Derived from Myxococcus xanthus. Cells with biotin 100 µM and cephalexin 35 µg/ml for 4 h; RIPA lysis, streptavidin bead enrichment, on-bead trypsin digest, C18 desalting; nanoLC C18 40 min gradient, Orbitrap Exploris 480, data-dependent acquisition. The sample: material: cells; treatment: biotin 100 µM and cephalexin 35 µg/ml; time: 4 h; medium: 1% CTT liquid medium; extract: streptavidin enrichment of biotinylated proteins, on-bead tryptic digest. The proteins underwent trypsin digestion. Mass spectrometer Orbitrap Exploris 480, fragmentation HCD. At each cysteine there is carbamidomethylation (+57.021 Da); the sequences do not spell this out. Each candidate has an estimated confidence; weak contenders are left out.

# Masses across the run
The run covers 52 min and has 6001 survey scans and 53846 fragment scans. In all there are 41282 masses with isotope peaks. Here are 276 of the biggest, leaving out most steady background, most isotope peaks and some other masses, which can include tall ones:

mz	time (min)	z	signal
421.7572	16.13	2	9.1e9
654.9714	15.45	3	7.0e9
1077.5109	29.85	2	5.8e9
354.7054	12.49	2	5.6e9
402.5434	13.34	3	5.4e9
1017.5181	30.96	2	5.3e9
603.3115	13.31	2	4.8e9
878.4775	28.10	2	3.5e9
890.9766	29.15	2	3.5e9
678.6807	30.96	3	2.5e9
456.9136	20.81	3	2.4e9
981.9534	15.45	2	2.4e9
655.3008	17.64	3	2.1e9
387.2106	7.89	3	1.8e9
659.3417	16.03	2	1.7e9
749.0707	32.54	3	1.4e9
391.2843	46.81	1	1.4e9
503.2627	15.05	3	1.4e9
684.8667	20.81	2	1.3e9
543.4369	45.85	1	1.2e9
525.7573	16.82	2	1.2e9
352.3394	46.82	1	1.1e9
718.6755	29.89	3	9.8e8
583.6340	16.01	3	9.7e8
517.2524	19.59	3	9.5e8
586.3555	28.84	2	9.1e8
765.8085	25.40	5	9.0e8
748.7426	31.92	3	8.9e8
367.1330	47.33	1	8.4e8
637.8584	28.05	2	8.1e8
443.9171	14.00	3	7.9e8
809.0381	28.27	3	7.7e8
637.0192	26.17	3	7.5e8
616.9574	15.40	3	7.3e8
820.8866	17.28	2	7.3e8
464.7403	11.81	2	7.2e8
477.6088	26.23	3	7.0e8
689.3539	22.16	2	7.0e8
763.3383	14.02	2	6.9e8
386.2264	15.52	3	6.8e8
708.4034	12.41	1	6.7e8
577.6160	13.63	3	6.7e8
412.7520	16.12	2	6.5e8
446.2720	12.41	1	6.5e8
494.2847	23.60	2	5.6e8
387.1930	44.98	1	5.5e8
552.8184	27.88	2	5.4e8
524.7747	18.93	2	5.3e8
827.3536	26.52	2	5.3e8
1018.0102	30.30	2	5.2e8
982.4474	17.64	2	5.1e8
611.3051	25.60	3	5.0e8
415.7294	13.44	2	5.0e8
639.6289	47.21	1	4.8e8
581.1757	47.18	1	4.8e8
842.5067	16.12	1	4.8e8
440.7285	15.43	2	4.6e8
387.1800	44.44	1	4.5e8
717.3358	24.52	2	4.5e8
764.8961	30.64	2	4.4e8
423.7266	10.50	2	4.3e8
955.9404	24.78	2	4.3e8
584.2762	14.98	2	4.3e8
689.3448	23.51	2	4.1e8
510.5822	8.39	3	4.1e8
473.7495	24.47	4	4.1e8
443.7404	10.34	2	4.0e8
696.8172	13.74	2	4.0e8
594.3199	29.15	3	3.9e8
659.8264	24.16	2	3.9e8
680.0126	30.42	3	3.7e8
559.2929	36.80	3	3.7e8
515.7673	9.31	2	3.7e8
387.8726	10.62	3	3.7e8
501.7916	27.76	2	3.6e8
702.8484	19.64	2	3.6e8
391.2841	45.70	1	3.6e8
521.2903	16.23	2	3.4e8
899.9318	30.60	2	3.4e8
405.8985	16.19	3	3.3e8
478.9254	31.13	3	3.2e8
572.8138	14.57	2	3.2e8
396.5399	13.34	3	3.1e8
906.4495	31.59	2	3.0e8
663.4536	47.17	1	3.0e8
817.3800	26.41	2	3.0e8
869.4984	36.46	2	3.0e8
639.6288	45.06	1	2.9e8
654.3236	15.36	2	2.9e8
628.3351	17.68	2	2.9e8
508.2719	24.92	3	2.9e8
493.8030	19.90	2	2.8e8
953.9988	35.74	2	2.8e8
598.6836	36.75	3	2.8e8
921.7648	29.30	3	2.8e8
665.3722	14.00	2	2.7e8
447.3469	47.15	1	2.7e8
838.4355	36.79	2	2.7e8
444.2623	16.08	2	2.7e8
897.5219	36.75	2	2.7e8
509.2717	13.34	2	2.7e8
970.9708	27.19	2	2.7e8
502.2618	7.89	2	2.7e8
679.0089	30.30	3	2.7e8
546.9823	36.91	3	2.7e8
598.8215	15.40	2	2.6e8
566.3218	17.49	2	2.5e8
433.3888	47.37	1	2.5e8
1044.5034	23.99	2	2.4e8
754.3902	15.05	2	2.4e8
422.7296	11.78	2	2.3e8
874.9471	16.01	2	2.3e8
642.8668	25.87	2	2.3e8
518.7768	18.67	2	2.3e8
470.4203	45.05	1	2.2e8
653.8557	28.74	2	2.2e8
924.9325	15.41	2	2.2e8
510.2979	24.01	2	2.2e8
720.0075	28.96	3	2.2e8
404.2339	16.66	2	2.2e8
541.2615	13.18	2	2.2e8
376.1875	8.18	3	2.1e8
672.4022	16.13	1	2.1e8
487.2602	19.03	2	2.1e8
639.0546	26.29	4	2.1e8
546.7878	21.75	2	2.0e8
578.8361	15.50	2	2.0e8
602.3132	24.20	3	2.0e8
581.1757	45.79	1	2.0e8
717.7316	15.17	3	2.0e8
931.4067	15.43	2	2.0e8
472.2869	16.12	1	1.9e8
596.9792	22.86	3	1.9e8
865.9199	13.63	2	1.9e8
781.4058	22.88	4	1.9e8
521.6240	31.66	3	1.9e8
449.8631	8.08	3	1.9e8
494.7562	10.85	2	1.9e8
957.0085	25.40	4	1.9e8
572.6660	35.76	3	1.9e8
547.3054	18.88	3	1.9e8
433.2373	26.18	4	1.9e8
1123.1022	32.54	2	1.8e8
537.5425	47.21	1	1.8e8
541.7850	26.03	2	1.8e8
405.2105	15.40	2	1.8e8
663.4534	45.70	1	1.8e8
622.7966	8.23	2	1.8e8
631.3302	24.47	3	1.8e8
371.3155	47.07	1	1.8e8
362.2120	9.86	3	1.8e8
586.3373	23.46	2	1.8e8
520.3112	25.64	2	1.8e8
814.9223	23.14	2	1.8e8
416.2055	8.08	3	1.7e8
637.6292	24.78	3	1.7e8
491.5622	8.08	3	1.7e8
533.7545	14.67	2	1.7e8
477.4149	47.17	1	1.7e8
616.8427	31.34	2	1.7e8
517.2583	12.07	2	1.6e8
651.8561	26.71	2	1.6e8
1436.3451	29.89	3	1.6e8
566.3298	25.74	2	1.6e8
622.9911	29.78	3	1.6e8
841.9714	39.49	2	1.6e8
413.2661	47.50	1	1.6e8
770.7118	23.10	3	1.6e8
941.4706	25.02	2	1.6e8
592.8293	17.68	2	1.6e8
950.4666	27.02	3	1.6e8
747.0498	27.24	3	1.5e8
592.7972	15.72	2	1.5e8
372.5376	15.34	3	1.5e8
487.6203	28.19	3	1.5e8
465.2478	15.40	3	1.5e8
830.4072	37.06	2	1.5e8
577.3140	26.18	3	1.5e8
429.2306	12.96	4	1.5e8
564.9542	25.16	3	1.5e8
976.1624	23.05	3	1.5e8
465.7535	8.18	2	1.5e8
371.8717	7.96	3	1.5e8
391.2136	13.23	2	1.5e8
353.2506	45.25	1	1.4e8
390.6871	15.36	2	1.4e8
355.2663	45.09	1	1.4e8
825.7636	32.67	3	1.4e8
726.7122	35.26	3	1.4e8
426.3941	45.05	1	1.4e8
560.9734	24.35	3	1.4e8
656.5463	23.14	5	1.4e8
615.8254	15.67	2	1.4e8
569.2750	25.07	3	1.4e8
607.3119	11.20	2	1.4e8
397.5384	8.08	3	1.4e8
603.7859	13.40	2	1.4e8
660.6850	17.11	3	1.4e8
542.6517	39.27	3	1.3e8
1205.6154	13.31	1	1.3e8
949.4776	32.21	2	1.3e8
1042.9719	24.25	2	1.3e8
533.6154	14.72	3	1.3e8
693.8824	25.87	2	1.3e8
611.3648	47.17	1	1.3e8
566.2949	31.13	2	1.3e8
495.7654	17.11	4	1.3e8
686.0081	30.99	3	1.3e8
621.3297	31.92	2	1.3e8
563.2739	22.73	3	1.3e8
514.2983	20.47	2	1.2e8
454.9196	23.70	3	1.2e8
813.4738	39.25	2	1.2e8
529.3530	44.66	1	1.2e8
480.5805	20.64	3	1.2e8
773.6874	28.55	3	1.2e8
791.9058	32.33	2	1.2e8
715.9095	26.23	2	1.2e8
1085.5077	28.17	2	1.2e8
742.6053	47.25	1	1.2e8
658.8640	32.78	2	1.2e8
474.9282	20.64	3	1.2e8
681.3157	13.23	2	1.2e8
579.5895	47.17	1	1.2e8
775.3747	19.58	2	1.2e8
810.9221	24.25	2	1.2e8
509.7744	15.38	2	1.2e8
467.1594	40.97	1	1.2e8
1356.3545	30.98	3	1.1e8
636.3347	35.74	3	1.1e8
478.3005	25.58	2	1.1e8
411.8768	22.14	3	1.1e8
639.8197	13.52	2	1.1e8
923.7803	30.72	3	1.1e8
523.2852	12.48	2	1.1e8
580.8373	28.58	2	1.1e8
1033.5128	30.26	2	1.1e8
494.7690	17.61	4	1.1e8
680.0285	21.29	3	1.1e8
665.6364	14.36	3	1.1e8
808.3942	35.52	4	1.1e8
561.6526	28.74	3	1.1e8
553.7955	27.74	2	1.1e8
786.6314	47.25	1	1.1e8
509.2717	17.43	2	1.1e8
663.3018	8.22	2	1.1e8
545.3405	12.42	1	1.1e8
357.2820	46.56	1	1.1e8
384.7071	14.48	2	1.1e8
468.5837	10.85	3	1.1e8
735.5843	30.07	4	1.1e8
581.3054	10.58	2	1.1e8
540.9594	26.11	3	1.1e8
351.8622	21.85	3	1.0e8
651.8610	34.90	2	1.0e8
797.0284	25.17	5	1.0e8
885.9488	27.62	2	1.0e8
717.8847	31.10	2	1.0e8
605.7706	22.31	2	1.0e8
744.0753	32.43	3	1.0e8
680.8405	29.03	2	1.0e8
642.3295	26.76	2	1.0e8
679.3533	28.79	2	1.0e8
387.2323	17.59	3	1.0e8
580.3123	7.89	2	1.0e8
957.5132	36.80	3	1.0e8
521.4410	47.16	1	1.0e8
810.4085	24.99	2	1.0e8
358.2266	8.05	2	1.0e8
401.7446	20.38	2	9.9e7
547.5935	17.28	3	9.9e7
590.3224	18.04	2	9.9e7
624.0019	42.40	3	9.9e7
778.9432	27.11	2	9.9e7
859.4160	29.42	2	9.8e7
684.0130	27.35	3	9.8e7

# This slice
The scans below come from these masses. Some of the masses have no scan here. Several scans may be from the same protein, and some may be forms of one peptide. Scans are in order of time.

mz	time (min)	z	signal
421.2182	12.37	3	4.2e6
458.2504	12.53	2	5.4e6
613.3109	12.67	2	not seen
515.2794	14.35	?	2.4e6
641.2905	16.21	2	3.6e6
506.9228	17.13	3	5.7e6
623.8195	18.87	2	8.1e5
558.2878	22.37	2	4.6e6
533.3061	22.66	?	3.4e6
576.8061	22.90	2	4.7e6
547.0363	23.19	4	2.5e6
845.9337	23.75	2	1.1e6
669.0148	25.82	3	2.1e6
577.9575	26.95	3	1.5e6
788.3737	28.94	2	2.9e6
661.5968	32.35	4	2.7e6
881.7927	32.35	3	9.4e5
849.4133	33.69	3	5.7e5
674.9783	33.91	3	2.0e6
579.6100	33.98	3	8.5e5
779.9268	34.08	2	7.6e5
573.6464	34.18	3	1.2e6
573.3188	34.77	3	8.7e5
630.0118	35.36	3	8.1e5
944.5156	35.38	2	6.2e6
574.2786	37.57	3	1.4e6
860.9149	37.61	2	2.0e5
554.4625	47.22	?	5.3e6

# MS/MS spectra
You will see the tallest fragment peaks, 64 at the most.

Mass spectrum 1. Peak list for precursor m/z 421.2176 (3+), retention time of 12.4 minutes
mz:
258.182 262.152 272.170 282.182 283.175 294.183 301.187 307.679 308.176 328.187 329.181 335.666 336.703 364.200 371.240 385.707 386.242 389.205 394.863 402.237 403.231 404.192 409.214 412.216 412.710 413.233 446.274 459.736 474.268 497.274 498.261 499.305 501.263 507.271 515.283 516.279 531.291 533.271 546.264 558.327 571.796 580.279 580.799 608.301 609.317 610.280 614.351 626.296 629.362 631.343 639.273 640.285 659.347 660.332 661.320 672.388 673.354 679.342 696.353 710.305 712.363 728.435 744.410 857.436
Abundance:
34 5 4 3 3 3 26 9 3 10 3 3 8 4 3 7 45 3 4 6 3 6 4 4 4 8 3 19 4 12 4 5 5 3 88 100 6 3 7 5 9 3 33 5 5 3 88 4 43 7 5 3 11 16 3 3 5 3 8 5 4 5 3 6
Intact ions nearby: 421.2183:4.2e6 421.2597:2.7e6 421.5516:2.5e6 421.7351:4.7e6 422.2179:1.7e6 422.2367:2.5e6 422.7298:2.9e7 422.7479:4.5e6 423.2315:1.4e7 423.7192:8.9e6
Peak assignments: 403.231 = y3; 661.320 = y5; 409.214 = y6^2; 459.736 = y7^2; 516.279 = y8^2; 580.799 = y9^2; 507.271 = y8-H2O^2; 571.796 = y9-H2O^2; 712.363 = b6-H2O; 371.240 = int. LTR
Proposed peptides: {"TELTREELDR": 0.99}
Likely interfering peptide: LVAGVTPGK/2 at m/z 421.26, with 301.187 = y3; 402.237 = y4; 558.327 = y6; 629.362 = y7; 728.435 = y8

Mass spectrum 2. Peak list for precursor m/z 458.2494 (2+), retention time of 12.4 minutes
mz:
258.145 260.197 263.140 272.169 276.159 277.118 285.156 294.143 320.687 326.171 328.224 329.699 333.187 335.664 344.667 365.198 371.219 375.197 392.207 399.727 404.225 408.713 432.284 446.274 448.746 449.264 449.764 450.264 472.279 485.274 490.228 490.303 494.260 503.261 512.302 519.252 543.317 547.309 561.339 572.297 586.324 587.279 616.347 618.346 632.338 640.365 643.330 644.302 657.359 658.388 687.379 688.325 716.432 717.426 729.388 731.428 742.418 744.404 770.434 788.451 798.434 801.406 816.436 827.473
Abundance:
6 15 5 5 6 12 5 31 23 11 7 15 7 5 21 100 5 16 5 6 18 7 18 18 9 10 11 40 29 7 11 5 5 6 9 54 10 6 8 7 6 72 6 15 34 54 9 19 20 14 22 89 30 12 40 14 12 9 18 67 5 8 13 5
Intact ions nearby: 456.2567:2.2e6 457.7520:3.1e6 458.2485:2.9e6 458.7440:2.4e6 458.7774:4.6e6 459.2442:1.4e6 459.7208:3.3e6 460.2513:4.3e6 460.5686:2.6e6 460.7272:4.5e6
Peak assignments: 333.187 = y3; 404.225 = y4; 519.252 = y5; 632.338 = y6; 729.388 = y7; 365.198 = y7^2; 408.713 = y8^2; 494.260 = b5-H2O; 326.171 = int. PLD
Proposed peptides: {"VSPLDASAR": 0.99}
Likely interfering peptide: KGLADTALK/2 at m/z 458.78, with 260.197 = y2; 432.284 = y4; 485.274 = b5; 547.309 = y5; 586.324 = b6; 618.346 = y6; 657.359 = b7; 731.428 = y7; 788.451 = y8

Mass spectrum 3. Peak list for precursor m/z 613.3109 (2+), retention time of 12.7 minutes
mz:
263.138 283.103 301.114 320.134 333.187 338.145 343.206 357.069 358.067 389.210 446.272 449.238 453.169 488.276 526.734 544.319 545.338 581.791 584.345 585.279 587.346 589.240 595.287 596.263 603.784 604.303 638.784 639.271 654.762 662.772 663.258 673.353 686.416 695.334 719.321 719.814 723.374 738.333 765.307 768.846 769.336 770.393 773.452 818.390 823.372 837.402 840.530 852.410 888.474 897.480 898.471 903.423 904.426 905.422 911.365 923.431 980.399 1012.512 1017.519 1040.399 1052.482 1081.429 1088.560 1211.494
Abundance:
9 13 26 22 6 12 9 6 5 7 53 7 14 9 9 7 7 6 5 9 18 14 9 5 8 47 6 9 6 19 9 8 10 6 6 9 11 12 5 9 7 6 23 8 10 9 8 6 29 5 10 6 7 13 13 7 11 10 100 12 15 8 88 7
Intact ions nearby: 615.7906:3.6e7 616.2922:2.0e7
Peak assignments: 389.210 = y3; 488.276 = y4; 587.346 = y5; 686.416 = y6; 773.452 = y7; 888.474 = y8; 1017.519 = y9; 1088.560 = y10; 338.145 = b3; 453.169 = b4; 639.271 = b6; 320.134 = b6^2; 738.333 = b7; 837.402 = b8; 604.303 = precursor-H2O^2
Proposed peptides: {"HAEDSVVVVDR": 0.99}

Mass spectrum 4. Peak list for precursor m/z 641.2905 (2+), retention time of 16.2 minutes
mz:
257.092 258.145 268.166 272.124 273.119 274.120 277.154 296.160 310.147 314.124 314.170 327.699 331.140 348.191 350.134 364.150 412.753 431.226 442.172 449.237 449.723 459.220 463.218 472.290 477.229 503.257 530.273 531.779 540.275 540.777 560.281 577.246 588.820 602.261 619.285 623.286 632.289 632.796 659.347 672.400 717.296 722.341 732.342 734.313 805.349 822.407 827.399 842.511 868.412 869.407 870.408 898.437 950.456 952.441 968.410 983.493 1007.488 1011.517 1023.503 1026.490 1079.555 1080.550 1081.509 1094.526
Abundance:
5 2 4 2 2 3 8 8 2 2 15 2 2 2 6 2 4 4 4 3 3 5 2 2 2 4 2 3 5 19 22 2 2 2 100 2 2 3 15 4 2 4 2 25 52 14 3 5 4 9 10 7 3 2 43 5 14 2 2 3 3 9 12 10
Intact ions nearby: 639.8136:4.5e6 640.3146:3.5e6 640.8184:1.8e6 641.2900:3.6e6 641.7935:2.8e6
Peak assignments: 619.285 = y5; 310.147 = y5^2; 734.313 = y6; 805.349 = y7; 968.410 = y8; 314.170 = b3; 477.229 = b4; 602.261 = y5-NH3; 296.160 = b3-H2O; 459.220 = b4-H2O; 449.237 = a4; 632.289 = precursor-H2O^2; 277.154 = int. LY; 348.191 = int. ALY; 350.134 = int. YAD; 463.218 = int. LYAD; 632.796 = precursor-H2O^2+i
Proposed peptides: {"EALYADPSMER": 0.99}

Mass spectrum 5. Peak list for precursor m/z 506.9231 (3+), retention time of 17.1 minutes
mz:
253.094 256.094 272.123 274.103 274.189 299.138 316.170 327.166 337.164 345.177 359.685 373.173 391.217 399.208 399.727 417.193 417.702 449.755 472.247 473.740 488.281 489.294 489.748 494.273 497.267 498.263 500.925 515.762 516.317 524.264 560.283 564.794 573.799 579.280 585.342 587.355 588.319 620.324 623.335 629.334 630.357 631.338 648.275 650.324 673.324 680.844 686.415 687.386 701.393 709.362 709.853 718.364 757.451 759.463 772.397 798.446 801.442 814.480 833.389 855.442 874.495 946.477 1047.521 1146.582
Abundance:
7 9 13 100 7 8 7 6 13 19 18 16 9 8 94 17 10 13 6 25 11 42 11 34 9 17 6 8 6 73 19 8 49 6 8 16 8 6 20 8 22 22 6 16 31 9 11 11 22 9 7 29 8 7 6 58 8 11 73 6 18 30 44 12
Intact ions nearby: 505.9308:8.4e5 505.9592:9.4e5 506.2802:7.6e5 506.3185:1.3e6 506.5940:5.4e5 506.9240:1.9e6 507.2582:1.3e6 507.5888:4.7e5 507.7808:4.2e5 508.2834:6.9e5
Peak assignments: 274.189 = y2; 494.273 = y4; 631.338 = y5; 316.170 = y5^2; 718.364 = y6; 359.685 = y6^2; 833.389 = y7; 417.193 = y7^2; 946.477 = y8; 473.740 = y8^2; 1047.521 = y9; 524.264 = y9^2; 1146.582 = y10; 573.799 = y10^2; 623.335 = y11^2; 680.844 = y12^2; 709.362 = y13^2; 274.103 = b3; 373.173 = b4; 472.247 = b5; 564.794 = y10-H2O^2; 256.094 = b3-H2O; 345.177 = a4; 500.925 = precursor-H2O^3; 272.123 = int. GDV
Proposed peptides: {"TGDVVTIDSHGYVR": 0.99}

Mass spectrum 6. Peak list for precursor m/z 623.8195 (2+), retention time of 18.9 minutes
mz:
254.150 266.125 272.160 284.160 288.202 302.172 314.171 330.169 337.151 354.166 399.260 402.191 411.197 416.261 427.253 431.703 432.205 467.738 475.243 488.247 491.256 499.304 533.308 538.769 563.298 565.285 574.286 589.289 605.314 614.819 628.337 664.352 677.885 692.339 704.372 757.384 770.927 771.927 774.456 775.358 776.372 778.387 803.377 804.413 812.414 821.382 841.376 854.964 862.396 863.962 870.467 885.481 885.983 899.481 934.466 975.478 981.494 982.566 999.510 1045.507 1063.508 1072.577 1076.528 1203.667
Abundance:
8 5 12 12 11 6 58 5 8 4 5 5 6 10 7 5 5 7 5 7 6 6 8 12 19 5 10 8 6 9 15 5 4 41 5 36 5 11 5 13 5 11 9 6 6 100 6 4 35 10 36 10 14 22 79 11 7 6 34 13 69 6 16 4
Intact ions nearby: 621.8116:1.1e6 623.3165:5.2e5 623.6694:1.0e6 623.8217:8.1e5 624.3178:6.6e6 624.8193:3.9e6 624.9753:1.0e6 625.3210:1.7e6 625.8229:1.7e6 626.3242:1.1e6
Peak assignments: 475.243 = y3; 589.289 = y4; 775.358 = y5; 862.396 = y6; 431.703 = y6^2; 975.478 = y7; 488.247 = y7^2; 1076.528 = y8; 538.769 = y8^2; 574.286 = y9^2; 272.160 = b3; 565.285 = y9-H2O^2; 254.150 = b3-H2O; 614.819 = precursor-H2O^2; 432.205 = y6^2+i
Proposed peptides: {"VATLSWNHYR": 0.99}
Likely interfering peptide: ALEIEEM[Oxidation]QLR/2 at m/z 624.32, with 288.202 = y2; 314.171 = b3; 416.261 = y3; 427.253 = b4; 563.298 = y4; 692.339 = y5; 821.382 = y6; 934.466 = y7; 1063.508 = y8

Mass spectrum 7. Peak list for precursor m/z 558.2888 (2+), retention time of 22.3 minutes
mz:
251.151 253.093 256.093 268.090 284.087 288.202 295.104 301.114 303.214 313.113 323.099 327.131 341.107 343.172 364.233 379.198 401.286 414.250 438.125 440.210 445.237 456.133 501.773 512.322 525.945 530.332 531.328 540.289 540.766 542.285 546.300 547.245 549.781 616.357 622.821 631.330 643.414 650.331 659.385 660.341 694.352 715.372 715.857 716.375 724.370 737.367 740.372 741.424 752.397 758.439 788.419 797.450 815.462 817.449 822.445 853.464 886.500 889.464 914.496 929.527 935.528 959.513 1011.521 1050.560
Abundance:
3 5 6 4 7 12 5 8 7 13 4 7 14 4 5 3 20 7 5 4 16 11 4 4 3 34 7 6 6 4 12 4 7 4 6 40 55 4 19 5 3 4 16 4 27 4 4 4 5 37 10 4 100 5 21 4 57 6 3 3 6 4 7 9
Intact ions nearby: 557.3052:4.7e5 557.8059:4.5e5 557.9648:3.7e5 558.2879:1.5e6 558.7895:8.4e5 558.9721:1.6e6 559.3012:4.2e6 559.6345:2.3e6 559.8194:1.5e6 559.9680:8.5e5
Peak assignments: 288.202 = y2; 401.286 = y3; 530.332 = y4; 643.414 = y5; 758.439 = y6; 815.462 = y7; 886.500 = y8; 301.114 = b3; 512.322 = y4-H2O; 797.450 = y7-H2O; 284.087 = b3-NH3; 341.107 = b4-NH3; 456.133 = b5-NH3
Proposed peptides: {"DNAGDLELLR": 0.99}

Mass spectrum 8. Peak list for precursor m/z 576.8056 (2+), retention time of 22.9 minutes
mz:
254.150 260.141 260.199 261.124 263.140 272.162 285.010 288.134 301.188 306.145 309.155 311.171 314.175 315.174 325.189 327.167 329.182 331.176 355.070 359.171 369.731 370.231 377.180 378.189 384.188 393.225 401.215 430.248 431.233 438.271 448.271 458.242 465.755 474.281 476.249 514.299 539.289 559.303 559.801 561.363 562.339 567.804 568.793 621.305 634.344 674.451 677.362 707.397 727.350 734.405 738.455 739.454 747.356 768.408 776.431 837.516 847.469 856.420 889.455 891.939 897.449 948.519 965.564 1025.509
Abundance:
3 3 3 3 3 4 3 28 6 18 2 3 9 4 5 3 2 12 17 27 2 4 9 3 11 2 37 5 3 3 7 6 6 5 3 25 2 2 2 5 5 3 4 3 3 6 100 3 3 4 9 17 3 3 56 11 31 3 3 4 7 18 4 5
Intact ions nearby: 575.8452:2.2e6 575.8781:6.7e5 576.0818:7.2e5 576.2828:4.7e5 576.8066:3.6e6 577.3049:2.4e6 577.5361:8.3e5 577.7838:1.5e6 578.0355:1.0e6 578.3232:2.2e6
Peak assignments: 401.215 = y3; 514.299 = y4; 677.362 = y5; 776.431 = y6; 847.469 = y7; 948.519 = y8; 306.145 = b3; 377.180 = b4; 476.249 = b5; 384.188 = y3-NH3; 465.755 = y8-H2O^2; 539.289 = y9-H2O^2; 288.134 = b3-H2O; 359.171 = b4-H2O; 458.242 = b5-H2O; 621.305 = b6-H2O; 567.804 = precursor-H2O^2; 254.150 = int. TAV-H2O; 263.140 = int. VY; 272.162 = int. TAV
Proposed peptides: {"GFTAVYIPER": 0.99}
Likely interfering peptide: KQEFLDFAR/2 at m/z 577.30, with 393.225 = y3; 768.408 = y6; 897.449 = y7; 1025.509 = y8

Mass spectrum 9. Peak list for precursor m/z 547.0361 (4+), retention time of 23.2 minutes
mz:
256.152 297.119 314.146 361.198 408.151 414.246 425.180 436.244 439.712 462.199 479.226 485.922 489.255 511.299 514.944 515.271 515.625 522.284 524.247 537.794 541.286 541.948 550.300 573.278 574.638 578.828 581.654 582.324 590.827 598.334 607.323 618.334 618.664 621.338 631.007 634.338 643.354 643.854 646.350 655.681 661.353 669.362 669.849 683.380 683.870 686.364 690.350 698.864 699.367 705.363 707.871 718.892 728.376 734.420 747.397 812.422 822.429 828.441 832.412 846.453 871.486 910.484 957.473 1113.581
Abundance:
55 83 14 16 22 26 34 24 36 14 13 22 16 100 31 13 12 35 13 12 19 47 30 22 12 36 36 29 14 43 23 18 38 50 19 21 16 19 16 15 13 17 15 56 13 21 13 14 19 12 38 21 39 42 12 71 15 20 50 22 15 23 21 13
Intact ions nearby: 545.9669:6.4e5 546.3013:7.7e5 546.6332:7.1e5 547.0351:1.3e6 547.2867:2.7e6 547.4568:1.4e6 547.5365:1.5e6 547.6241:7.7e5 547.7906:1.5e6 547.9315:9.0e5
Peak assignments: 550.300 = y5; 621.338 = y6; 734.420 = y7; 871.486 = y8; 436.244 = y8^2; 522.284 = y10^2; 578.828 = y11^2; 643.354 = y12^2; 707.871 = y13^2; 514.944 = y14^3; 581.654 = y16^3; 634.338 = y12-H2O^2; 698.864 = y13-H2O^2; 699.367 = y13-NH3^2; 297.119 = b3-H2O; 425.180 = b4-H2O; 524.247 = b5-H2O; 314.146 = int. GQQ; 643.854 = y12^2+i
Proposed peptides: {"EGQQVTKEELTAHLAGQFAK": 0.99}
Likely interfering peptide: RGQGPETTIVHHAAPAPVAASVGVEYTAPAAPR/6 at m/z 547.29, with 414.246 = y4; 511.299 = y5; 683.380 = y7; 846.453 = y8

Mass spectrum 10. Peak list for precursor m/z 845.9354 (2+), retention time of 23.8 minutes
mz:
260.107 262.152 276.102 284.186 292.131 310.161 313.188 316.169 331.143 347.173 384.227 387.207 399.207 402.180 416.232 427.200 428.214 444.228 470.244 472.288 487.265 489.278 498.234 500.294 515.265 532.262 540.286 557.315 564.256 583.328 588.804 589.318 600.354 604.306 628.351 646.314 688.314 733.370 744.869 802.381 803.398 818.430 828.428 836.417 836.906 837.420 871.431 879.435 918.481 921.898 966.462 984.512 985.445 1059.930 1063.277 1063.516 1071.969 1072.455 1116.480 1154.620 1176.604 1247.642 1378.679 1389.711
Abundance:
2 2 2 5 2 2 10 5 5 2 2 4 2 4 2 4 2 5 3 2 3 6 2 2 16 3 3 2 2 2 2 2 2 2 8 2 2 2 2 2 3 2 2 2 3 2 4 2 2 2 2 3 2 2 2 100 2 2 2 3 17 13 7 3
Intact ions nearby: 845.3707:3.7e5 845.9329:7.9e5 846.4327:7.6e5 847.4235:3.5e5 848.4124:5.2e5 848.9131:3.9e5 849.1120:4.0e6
Peak assignments: 262.152 = y2; 489.278 = y5; 604.306 = y6; 803.398 = y8; 966.462 = y9; 1063.516 = y10; 532.262 = y10^2; 1176.604 = y11; 588.804 = y11^2; 1247.642 = y12; 1378.679 = y13; 313.188 = b3; 444.228 = b4; 515.265 = b5; 628.351 = b6; 744.869 = y14-H2O^2; 427.200 = b4-NH3; 498.234 = b5-NH3; 871.431 = b8-NH3; 416.232 = a4; 600.354 = a6; 837.420 = precursor-NH3^2; 260.107 = int. QM; 316.169 = int. MAL; 331.143 = int. AQM; 402.180 = int. AQMA
Proposed peptides: {"LAQMALPYAQDAGVSR": 0.99}

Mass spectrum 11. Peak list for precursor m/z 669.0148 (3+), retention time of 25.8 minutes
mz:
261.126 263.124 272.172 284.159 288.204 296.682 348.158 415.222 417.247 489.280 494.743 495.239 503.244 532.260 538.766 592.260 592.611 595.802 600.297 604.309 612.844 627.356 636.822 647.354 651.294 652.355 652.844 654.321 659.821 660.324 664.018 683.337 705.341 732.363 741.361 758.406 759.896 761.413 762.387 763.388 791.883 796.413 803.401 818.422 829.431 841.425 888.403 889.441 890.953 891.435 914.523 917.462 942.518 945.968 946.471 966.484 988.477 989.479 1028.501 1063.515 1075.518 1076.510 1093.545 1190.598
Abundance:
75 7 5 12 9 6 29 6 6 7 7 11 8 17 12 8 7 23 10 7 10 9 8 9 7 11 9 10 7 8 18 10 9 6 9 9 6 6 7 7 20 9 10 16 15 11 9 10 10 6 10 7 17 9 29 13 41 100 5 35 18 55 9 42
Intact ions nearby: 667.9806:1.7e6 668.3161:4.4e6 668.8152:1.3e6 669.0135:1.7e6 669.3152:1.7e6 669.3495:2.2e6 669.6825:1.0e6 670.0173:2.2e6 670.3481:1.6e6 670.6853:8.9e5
Compared with scan 10, this peptide measures about 314.17 Da heavier. Recurring here: scan 10's y5, y6, y8, y10 and y10^2. Shifted by that mass: that scan's b3 to 627.356 (b6 here), b4 to 758.406 (b7 here), b5 to 829.431 (b8 here), b6 to 942.518 (b9 here).
Peak assignments: 489.280 = y5; 604.309 = y6; 732.363 = y7; 803.401 = y8; 1063.515 = y10; 532.260 = y10^2; 627.356 = b6; 758.406 = b7; 829.431 = b8; 415.222 = b8^2; 942.518 = b9; 741.361 = b7-NH3; 914.523 = a9
Proposed peptides: {"RTGLAQMALPYAQDAGVSR": 0.90}
Likely interfering peptide: M[Oxidation]LSPEDMVELR/2 at m/z 668.32, with 261.126 = b2; 288.204 = y2; 348.158 = b3; 417.247 = y3; 647.354 = y5; 762.387 = y6; 988.477 = y8

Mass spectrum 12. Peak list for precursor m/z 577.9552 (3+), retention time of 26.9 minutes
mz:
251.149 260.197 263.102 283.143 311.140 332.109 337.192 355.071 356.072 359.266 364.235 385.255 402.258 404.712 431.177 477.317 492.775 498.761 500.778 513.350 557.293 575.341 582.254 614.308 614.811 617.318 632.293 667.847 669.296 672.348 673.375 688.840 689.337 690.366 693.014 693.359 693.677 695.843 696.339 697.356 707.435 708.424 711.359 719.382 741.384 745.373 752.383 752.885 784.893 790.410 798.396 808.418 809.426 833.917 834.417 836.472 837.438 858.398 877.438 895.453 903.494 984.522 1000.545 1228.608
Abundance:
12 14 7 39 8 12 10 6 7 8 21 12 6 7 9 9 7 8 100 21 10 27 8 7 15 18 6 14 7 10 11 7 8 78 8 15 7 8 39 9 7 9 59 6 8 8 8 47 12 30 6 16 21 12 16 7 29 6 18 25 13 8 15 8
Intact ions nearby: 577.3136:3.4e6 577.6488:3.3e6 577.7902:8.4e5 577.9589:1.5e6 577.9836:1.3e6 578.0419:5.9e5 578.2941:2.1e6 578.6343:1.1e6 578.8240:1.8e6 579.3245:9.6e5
Peak assignments: 402.258 = y3; 673.375 = y6; 337.192 = y6^2; 617.318 = y12^2; 667.847 = y13^2; 711.359 = y14^2; 784.893 = y15^2; 311.140 = b2; 283.143 = a2
Proposed peptides: {"YFSTGALFGDVGDARR": 0.90}

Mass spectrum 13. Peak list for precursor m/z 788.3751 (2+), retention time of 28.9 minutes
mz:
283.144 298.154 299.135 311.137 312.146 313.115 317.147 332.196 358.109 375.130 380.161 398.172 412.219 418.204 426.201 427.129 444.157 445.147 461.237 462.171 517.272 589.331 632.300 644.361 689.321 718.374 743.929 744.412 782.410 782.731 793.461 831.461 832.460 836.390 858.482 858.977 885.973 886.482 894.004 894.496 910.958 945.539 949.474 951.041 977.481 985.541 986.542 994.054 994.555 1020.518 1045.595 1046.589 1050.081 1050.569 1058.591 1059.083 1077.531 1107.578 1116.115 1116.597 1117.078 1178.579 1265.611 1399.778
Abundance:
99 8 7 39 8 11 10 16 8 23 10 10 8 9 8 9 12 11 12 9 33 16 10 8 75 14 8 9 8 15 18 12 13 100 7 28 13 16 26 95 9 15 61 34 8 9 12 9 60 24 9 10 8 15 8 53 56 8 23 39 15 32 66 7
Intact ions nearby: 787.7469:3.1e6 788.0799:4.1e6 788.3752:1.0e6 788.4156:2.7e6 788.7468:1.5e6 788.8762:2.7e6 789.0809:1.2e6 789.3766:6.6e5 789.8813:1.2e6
Peak assignments: 418.204 = y4; 517.272 = y5; 632.300 = y6; 689.321 = y7; 836.390 = y8; 949.474 = y9; 1020.518 = y10; 1077.531 = y11; 1178.579 = y12; 1265.611 = y13; 311.137 = b2; 398.172 = b3; 380.161 = b3-H2O; 283.144 = a2; 317.147 = int. STGA; 332.196 = int. ALF
Proposed peptides: {"YFSTGALFGDVGDAR": 0.99}

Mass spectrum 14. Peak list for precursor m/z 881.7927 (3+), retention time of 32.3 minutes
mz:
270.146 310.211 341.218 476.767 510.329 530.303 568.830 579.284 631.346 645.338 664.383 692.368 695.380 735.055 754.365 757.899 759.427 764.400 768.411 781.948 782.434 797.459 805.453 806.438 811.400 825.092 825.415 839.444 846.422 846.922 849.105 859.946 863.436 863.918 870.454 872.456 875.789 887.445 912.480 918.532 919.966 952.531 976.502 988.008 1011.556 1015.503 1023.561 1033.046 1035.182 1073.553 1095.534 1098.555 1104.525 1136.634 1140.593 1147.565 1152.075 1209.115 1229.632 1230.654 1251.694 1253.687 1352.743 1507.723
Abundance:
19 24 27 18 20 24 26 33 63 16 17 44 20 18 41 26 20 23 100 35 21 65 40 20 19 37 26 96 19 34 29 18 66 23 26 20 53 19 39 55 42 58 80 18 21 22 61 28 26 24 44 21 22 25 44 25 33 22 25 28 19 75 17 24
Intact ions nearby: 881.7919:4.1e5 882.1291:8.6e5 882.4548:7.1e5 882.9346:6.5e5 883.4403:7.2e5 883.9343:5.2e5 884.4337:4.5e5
Peak assignments: 530.303 = y4; 631.346 = y5; 768.411 = y6; 839.444 = y7; 952.531 = y8; 476.767 = y8^2; 1023.561 = y9; 1136.634 = y10; 568.830 = y10^2; 1251.694 = y11; 863.436 = y16^2; 919.966 = y17^2; 976.502 = y18^2; 1033.046 = y19^2; 825.092 = y23^3; 579.284 = b6; 692.368 = b7; 805.453 = b8; 918.532 = b9; 1507.723 = b15; 754.365 = b15^2; 846.422 = b17^2; 875.789 = precursor-H2O^3; 341.218 = int. LLGG; 846.922 = b17^2+i
Proposed peptides: {"VAVGDHILLGGDNMDLALAHTLNQR": 0.99}

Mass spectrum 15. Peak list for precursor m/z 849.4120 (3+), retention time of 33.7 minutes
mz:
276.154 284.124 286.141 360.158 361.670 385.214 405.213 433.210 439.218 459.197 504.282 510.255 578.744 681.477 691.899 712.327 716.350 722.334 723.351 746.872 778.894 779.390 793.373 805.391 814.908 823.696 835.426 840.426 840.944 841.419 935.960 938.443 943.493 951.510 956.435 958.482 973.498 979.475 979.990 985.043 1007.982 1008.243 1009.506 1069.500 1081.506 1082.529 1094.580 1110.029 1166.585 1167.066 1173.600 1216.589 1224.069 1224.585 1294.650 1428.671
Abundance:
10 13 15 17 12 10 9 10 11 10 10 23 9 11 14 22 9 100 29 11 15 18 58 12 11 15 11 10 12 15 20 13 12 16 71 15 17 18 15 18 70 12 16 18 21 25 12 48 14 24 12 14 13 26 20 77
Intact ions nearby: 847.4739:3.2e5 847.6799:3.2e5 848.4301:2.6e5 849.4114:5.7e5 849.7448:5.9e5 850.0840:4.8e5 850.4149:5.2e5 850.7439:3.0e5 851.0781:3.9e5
Peak assignments: 276.154 = y2; 439.218 = y3; 510.255 = y4; 722.334 = y6; 361.670 = y6^2; 793.373 = y7; 956.435 = y8; 1069.500 = y9; 1216.589 = y10; 1428.671 = y12; 778.894 = y13^2; 935.960 = y16^2; 979.475 = y17^2; 1007.982 = y18^2; 1081.506 = y19^2; 1110.029 = y20^2; 1166.585 = y21^2; 1224.069 = y22^2; 385.214 = b4; 938.443 = y8-H2O; 805.391 = y14-H2O^2; 284.124 = int. APD; 286.141 = int. DLG; 360.158 = int. PDF; 433.210 = int. DLGF; 779.390 = y13^2+i
Proposed peptides: {"VDLGFGSGWAKPDFIYAPDAYEK": 0.99}

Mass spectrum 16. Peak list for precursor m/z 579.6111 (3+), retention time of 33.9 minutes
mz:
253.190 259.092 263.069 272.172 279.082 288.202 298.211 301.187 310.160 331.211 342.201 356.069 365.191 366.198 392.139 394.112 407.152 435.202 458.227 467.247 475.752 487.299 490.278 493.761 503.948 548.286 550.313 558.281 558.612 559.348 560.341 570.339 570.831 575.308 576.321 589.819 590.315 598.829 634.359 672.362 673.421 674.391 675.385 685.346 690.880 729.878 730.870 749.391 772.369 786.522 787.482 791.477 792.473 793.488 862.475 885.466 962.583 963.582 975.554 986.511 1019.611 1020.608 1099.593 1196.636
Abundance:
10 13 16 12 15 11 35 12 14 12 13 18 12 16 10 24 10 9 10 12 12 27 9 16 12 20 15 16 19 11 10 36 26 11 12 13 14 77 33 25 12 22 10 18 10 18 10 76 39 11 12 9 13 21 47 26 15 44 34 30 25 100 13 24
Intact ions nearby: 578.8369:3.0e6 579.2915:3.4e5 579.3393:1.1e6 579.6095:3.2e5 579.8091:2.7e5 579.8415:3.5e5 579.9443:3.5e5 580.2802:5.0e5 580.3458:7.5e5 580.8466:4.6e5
Peak assignments: 435.202 = y3; 548.286 = y4; 685.346 = y5; 772.369 = y6; 885.466 = y7; 986.511 = y8; 493.761 = y8^2; 1099.593 = y9; 1196.636 = y10; 598.829 = y10^2; 672.362 = y11^2; 729.878 = y12^2; 279.082 = b2; 394.112 = b3; 589.819 = y10-H2O^2; 590.315 = y10-NH3^2; 558.281 = precursor-CH4SO^3; 558.612 = precursor-CH4SO^3+i
Proposed peptides: {"MM[Oxidation]DFPLTLSHLMER": 0.60, "M[Oxidation]MDFPLTLSHLMER": 0.35}

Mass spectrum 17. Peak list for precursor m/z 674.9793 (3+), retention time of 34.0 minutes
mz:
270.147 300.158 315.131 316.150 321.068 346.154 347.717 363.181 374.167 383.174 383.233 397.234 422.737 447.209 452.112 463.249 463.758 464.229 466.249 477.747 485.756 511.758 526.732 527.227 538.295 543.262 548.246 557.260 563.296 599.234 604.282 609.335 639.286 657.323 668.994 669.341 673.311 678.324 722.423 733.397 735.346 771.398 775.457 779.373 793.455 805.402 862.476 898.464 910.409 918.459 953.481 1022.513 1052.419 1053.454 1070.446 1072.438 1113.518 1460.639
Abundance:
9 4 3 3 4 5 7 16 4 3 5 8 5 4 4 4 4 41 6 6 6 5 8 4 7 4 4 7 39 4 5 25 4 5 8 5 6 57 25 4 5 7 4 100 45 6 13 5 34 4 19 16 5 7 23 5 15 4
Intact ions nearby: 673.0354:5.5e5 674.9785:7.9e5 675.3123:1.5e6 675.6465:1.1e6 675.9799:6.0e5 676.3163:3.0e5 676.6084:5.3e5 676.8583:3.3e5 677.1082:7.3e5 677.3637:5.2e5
Peak assignments: 363.181 = y3; 464.229 = y4; 563.296 = y5; 678.324 = y6; 779.373 = y7; 910.409 = y8; 1070.446 = y9; 538.295 = b5; 609.335 = b6; 722.423 = b7; 793.455 = b8; 397.234 = b8^2; 953.481 = b9; 1113.518 = b10; 557.260 = b10^2; 673.311 = b12^2; 1460.639 = b13; 346.154 = y3-NH3; 447.209 = y4-NH3; 1052.419 = y9-H2O; 270.147 = b3-H2O; 383.233 = b4-H2O; 775.457 = b8-H2O; 316.150 = int. TDV; 321.068 = int. CC; 452.112 = int. CCM
Proposed peptides: {"STVLHALACCMTDVTGMR": 0.99}

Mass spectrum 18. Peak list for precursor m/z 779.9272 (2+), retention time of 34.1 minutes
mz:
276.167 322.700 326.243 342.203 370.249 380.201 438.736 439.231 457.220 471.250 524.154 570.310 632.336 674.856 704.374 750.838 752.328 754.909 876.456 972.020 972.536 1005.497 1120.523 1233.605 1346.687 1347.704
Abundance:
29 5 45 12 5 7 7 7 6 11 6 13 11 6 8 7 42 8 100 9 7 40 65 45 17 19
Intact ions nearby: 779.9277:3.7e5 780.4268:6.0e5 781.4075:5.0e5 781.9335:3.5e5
Peak assignments: 276.167 = y2; 632.336 = y6; 876.456 = y8; 438.736 = y8^2; 1005.497 = y9; 1120.523 = y10; 1233.605 = y11; 1346.687 = y12; 326.243 = b3; 342.203 = int. LLD
Proposed peptides: {"VLLLDEPFGALDTR": 0.99}

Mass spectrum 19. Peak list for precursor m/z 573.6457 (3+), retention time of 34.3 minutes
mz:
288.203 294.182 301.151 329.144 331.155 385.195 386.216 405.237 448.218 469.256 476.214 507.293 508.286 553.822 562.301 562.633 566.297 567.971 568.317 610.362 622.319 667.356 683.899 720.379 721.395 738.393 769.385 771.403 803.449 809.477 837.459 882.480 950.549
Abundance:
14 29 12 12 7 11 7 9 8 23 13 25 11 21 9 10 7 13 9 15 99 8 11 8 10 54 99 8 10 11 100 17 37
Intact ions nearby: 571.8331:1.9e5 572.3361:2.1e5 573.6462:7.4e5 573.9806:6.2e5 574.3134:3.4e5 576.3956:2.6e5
Peak assignments: 294.182 = y2; 507.293 = y5; 622.319 = y6; 769.385 = y7; 385.195 = y7^2; 882.480 = y8; 469.256 = b4; 667.356 = b6; 738.393 = b7; 837.459 = b8; 950.549 = b9; 568.317 = y11-H2O^2; 720.379 = b7-H2O; 567.971 = precursor-NH3^3; 329.144 = int. N[Deamidated]GGV
Proposed peptides: {"AFLHPTAVLFN[Deamidated]GGVFK": 0.98}

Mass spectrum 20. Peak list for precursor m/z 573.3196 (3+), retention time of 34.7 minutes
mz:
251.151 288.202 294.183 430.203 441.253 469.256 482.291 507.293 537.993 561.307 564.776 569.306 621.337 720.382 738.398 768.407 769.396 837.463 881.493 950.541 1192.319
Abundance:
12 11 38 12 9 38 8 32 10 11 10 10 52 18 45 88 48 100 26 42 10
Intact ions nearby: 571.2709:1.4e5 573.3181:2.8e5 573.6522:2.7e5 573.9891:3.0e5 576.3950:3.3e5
Compared with scan 19, the neutral mass is about 0.98 Da lighter. Shared peaks include scan 19's b4, b7, b8, b9, y2 and y5. Moved by the same mass: scan 19's y6 to 621.337, y7 to 768.407, y8 to 881.493.
Peak assignments: 294.183 = y2; 507.293 = y5; 621.337 = y6; 768.407 = y7; 881.493 = y8; 441.253 = y8^2; 469.256 = b4; 738.398 = b7; 837.463 = b8; 950.541 = b9; 720.382 = b7-H2O; 251.151 = int. LH
Proposed peptides: {"AFLHPTAVLFNGGVFK": 0.90}

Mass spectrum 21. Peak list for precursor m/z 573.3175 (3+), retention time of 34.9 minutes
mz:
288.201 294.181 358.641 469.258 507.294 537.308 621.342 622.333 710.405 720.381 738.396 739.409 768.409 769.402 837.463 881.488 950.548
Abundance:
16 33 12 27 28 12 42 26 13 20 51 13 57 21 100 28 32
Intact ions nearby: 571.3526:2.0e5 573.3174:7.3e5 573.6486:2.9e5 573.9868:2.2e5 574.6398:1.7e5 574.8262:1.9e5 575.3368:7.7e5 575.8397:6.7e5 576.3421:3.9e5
The same precursor as scan 20 and at about the same time. Recurring here: scan 20's b7, b8, b9, y2, y5, y6, y7 and y8.
Peak assignments: 294.181 = y2; 507.294 = y5; 621.342 = y6; 768.409 = y7; 881.488 = y8; 469.258 = b4; 738.396 = b7; 837.463 = b8; 950.548 = b9; 720.381 = b7-H2O; 710.405 = a7
Proposed peptides: {"AFLHPTAVLFNGGVFK": 0.90}

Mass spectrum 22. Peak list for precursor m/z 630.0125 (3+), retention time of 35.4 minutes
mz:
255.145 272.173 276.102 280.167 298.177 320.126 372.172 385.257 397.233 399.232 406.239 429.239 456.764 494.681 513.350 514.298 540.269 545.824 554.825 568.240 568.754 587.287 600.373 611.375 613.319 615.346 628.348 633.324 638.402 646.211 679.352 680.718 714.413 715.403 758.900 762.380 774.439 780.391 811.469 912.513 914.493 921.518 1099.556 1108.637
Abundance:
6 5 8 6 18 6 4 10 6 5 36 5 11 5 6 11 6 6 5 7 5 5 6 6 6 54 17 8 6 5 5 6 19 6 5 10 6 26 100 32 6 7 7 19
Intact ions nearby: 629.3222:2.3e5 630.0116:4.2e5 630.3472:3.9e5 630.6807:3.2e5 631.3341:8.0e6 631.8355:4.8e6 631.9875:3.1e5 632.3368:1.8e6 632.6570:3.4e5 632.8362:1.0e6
Peak assignments: 272.173 = y2; 385.257 = y3; 514.298 = y4; 615.346 = y5; 714.413 = y6; 811.469 = y7; 406.239 = y7^2; 912.513 = y8; 456.764 = y8^2; 1108.637 = y10; 554.825 = y10^2; 628.348 = y11^2; 429.239 = b4; 633.324 = b6; 780.391 = b7; 255.145 = y2-NH3; 397.233 = y7-H2O^2; 545.824 = y10-H2O^2; 762.380 = b7-H2O; 280.167 = int. PVT-H2O; 298.177 = int. PVT; 320.126 = int. DGF
Proposed peptides: {"VLTDGFFPVTPVTELPR": 0.99}

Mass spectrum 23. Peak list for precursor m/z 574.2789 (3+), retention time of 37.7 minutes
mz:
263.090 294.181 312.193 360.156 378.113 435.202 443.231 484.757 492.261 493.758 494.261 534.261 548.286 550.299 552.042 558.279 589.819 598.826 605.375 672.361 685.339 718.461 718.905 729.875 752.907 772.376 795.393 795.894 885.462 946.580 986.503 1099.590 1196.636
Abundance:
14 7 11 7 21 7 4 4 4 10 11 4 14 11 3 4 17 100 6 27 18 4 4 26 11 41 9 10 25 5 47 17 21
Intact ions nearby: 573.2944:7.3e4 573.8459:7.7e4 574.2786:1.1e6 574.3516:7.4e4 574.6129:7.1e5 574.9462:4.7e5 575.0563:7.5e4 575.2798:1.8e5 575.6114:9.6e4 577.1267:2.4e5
Peak assignments: 435.202 = y3; 548.286 = y4; 685.339 = y5; 772.376 = y6; 885.462 = y7; 443.231 = y7^2; 986.503 = y8; 493.758 = y8^2; 1099.590 = y9; 550.299 = y9^2; 1196.636 = y10; 598.826 = y10^2; 672.361 = y11^2; 729.875 = y12^2; 795.393 = y13^2; 263.090 = b2; 378.113 = b3; 484.757 = y8-H2O^2; 589.819 = y10-H2O^2; 294.181 = int. PLT-H2O; 312.193 = int. PLT; 360.156 = int. DFP; 494.261 = y8^2+i; 795.894 = y13^2+i
Proposed peptides: {"MMDFPLTLSHLMER": 0.99}

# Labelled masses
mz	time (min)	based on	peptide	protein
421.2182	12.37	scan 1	TELTREELDR	Heat shock protein 70 family protein (Q1D1K1)
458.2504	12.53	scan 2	VSPLDASAR	Heat shock protein 70 family protein (Q1D1K1)
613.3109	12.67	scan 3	HAEDSVVVVDR	alkK
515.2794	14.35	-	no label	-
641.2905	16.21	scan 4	EALYADPSMER	Heat shock protein 70 family protein (Q1D1K1)
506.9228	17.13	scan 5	TGDVVTIDSHGYVR	alkK
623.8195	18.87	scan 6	VATLSWNHYR	alkK
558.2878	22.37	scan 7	DNAGDLELLR	Heat shock protein 70 family protein (Q1D1K1)
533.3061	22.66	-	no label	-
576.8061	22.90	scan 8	GFTAVYIPER	Luciferase-like monooxygenase family protein (Q1D5F6)
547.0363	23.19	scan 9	EGQQVTKEELTAHLAGQFAK	alkK
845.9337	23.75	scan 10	LAQMALPYAQDAGVSR	Heat shock protein 70 family protein (Q1D1K1)
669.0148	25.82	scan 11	RTGLAQMALPYAQDAGVSR	Heat shock protein 70 family protein (Q1D1K1)
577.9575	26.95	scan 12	YFSTGALFGDVGDARR	Luciferase-like monooxygenase family protein (Q1D5F6)
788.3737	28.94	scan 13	YFSTGALFGDVGDAR	Luciferase-like monooxygenase family protein (Q1D5F6)
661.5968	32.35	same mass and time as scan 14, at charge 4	VAVGDHILLGGDNMDLALAHTLNQR	Heat shock protein 70 family protein (Q1D1K1)
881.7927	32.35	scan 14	VAVGDHILLGGDNMDLALAHTLNQR	Heat shock protein 70 family protein (Q1D1K1)
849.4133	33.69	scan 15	VDLGFGSGWAKPDFIYAPDAYEK	Luciferase-like monooxygenase family protein (Q1D5F6)
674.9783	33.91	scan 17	STVLHALACCMTDVTGMR	alkK
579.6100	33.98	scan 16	MM[Oxidation]DFPLTLSHLMER (site uncertain)	alkK
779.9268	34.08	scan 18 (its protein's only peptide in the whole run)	VLLLDEPFGALDTR	Fe3+/spermidine/putrescine ABC transporter ATP-binding protein (A0AAE6G7W0) (rests on one peptide)
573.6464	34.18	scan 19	AFLHPTAVLFN[Deamidated]GGVFK	Heat shock protein 70 family protein (Q1D1K1)
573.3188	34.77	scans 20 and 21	AFLHPTAVLFNGGVFK	Heat shock protein 70 family protein (Q1D1K1)
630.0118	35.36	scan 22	VLTDGFFPVTPVTELPR	Heat shock protein 70 family protein (Q1D1K1)
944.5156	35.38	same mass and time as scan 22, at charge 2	VLTDGFFPVTPVTELPR	Heat shock protein 70 family protein (Q1D1K1)
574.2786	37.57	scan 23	MMDFPLTLSHLMER	alkK
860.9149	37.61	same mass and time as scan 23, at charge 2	MMDFPLTLSHLMER	alkK
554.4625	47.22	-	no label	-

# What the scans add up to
- Scans 1, 2, 4, 7, 10, 11, 14, 19, 20, 21 and 22: 9 peptides of Heat shock protein 70 family protein (MXAN_5322, Q1D1K1). These scans cover residues 127-135, 242-276, 301-311, 330-356, 360-378 and 405-420 of its 620 residues.
- Scans 3, 5, 6, 9, 16, 17 and 23: 6 peptides of Medium-chain fatty acid--CoA ligase (alkK, Q1CYM5). These scans cover residues 6-19, 68-77, 110-120, 198-215, 415-428 and 484-503 of its 547 residues.
- Scans 8, 12, 13 and 15: 4 peptides of Luciferase-like monooxygenase family protein (MXAN_3937, Q1D5F6). These scans cover residues 53-62, 120-142 and 310-325 of its 366 residues.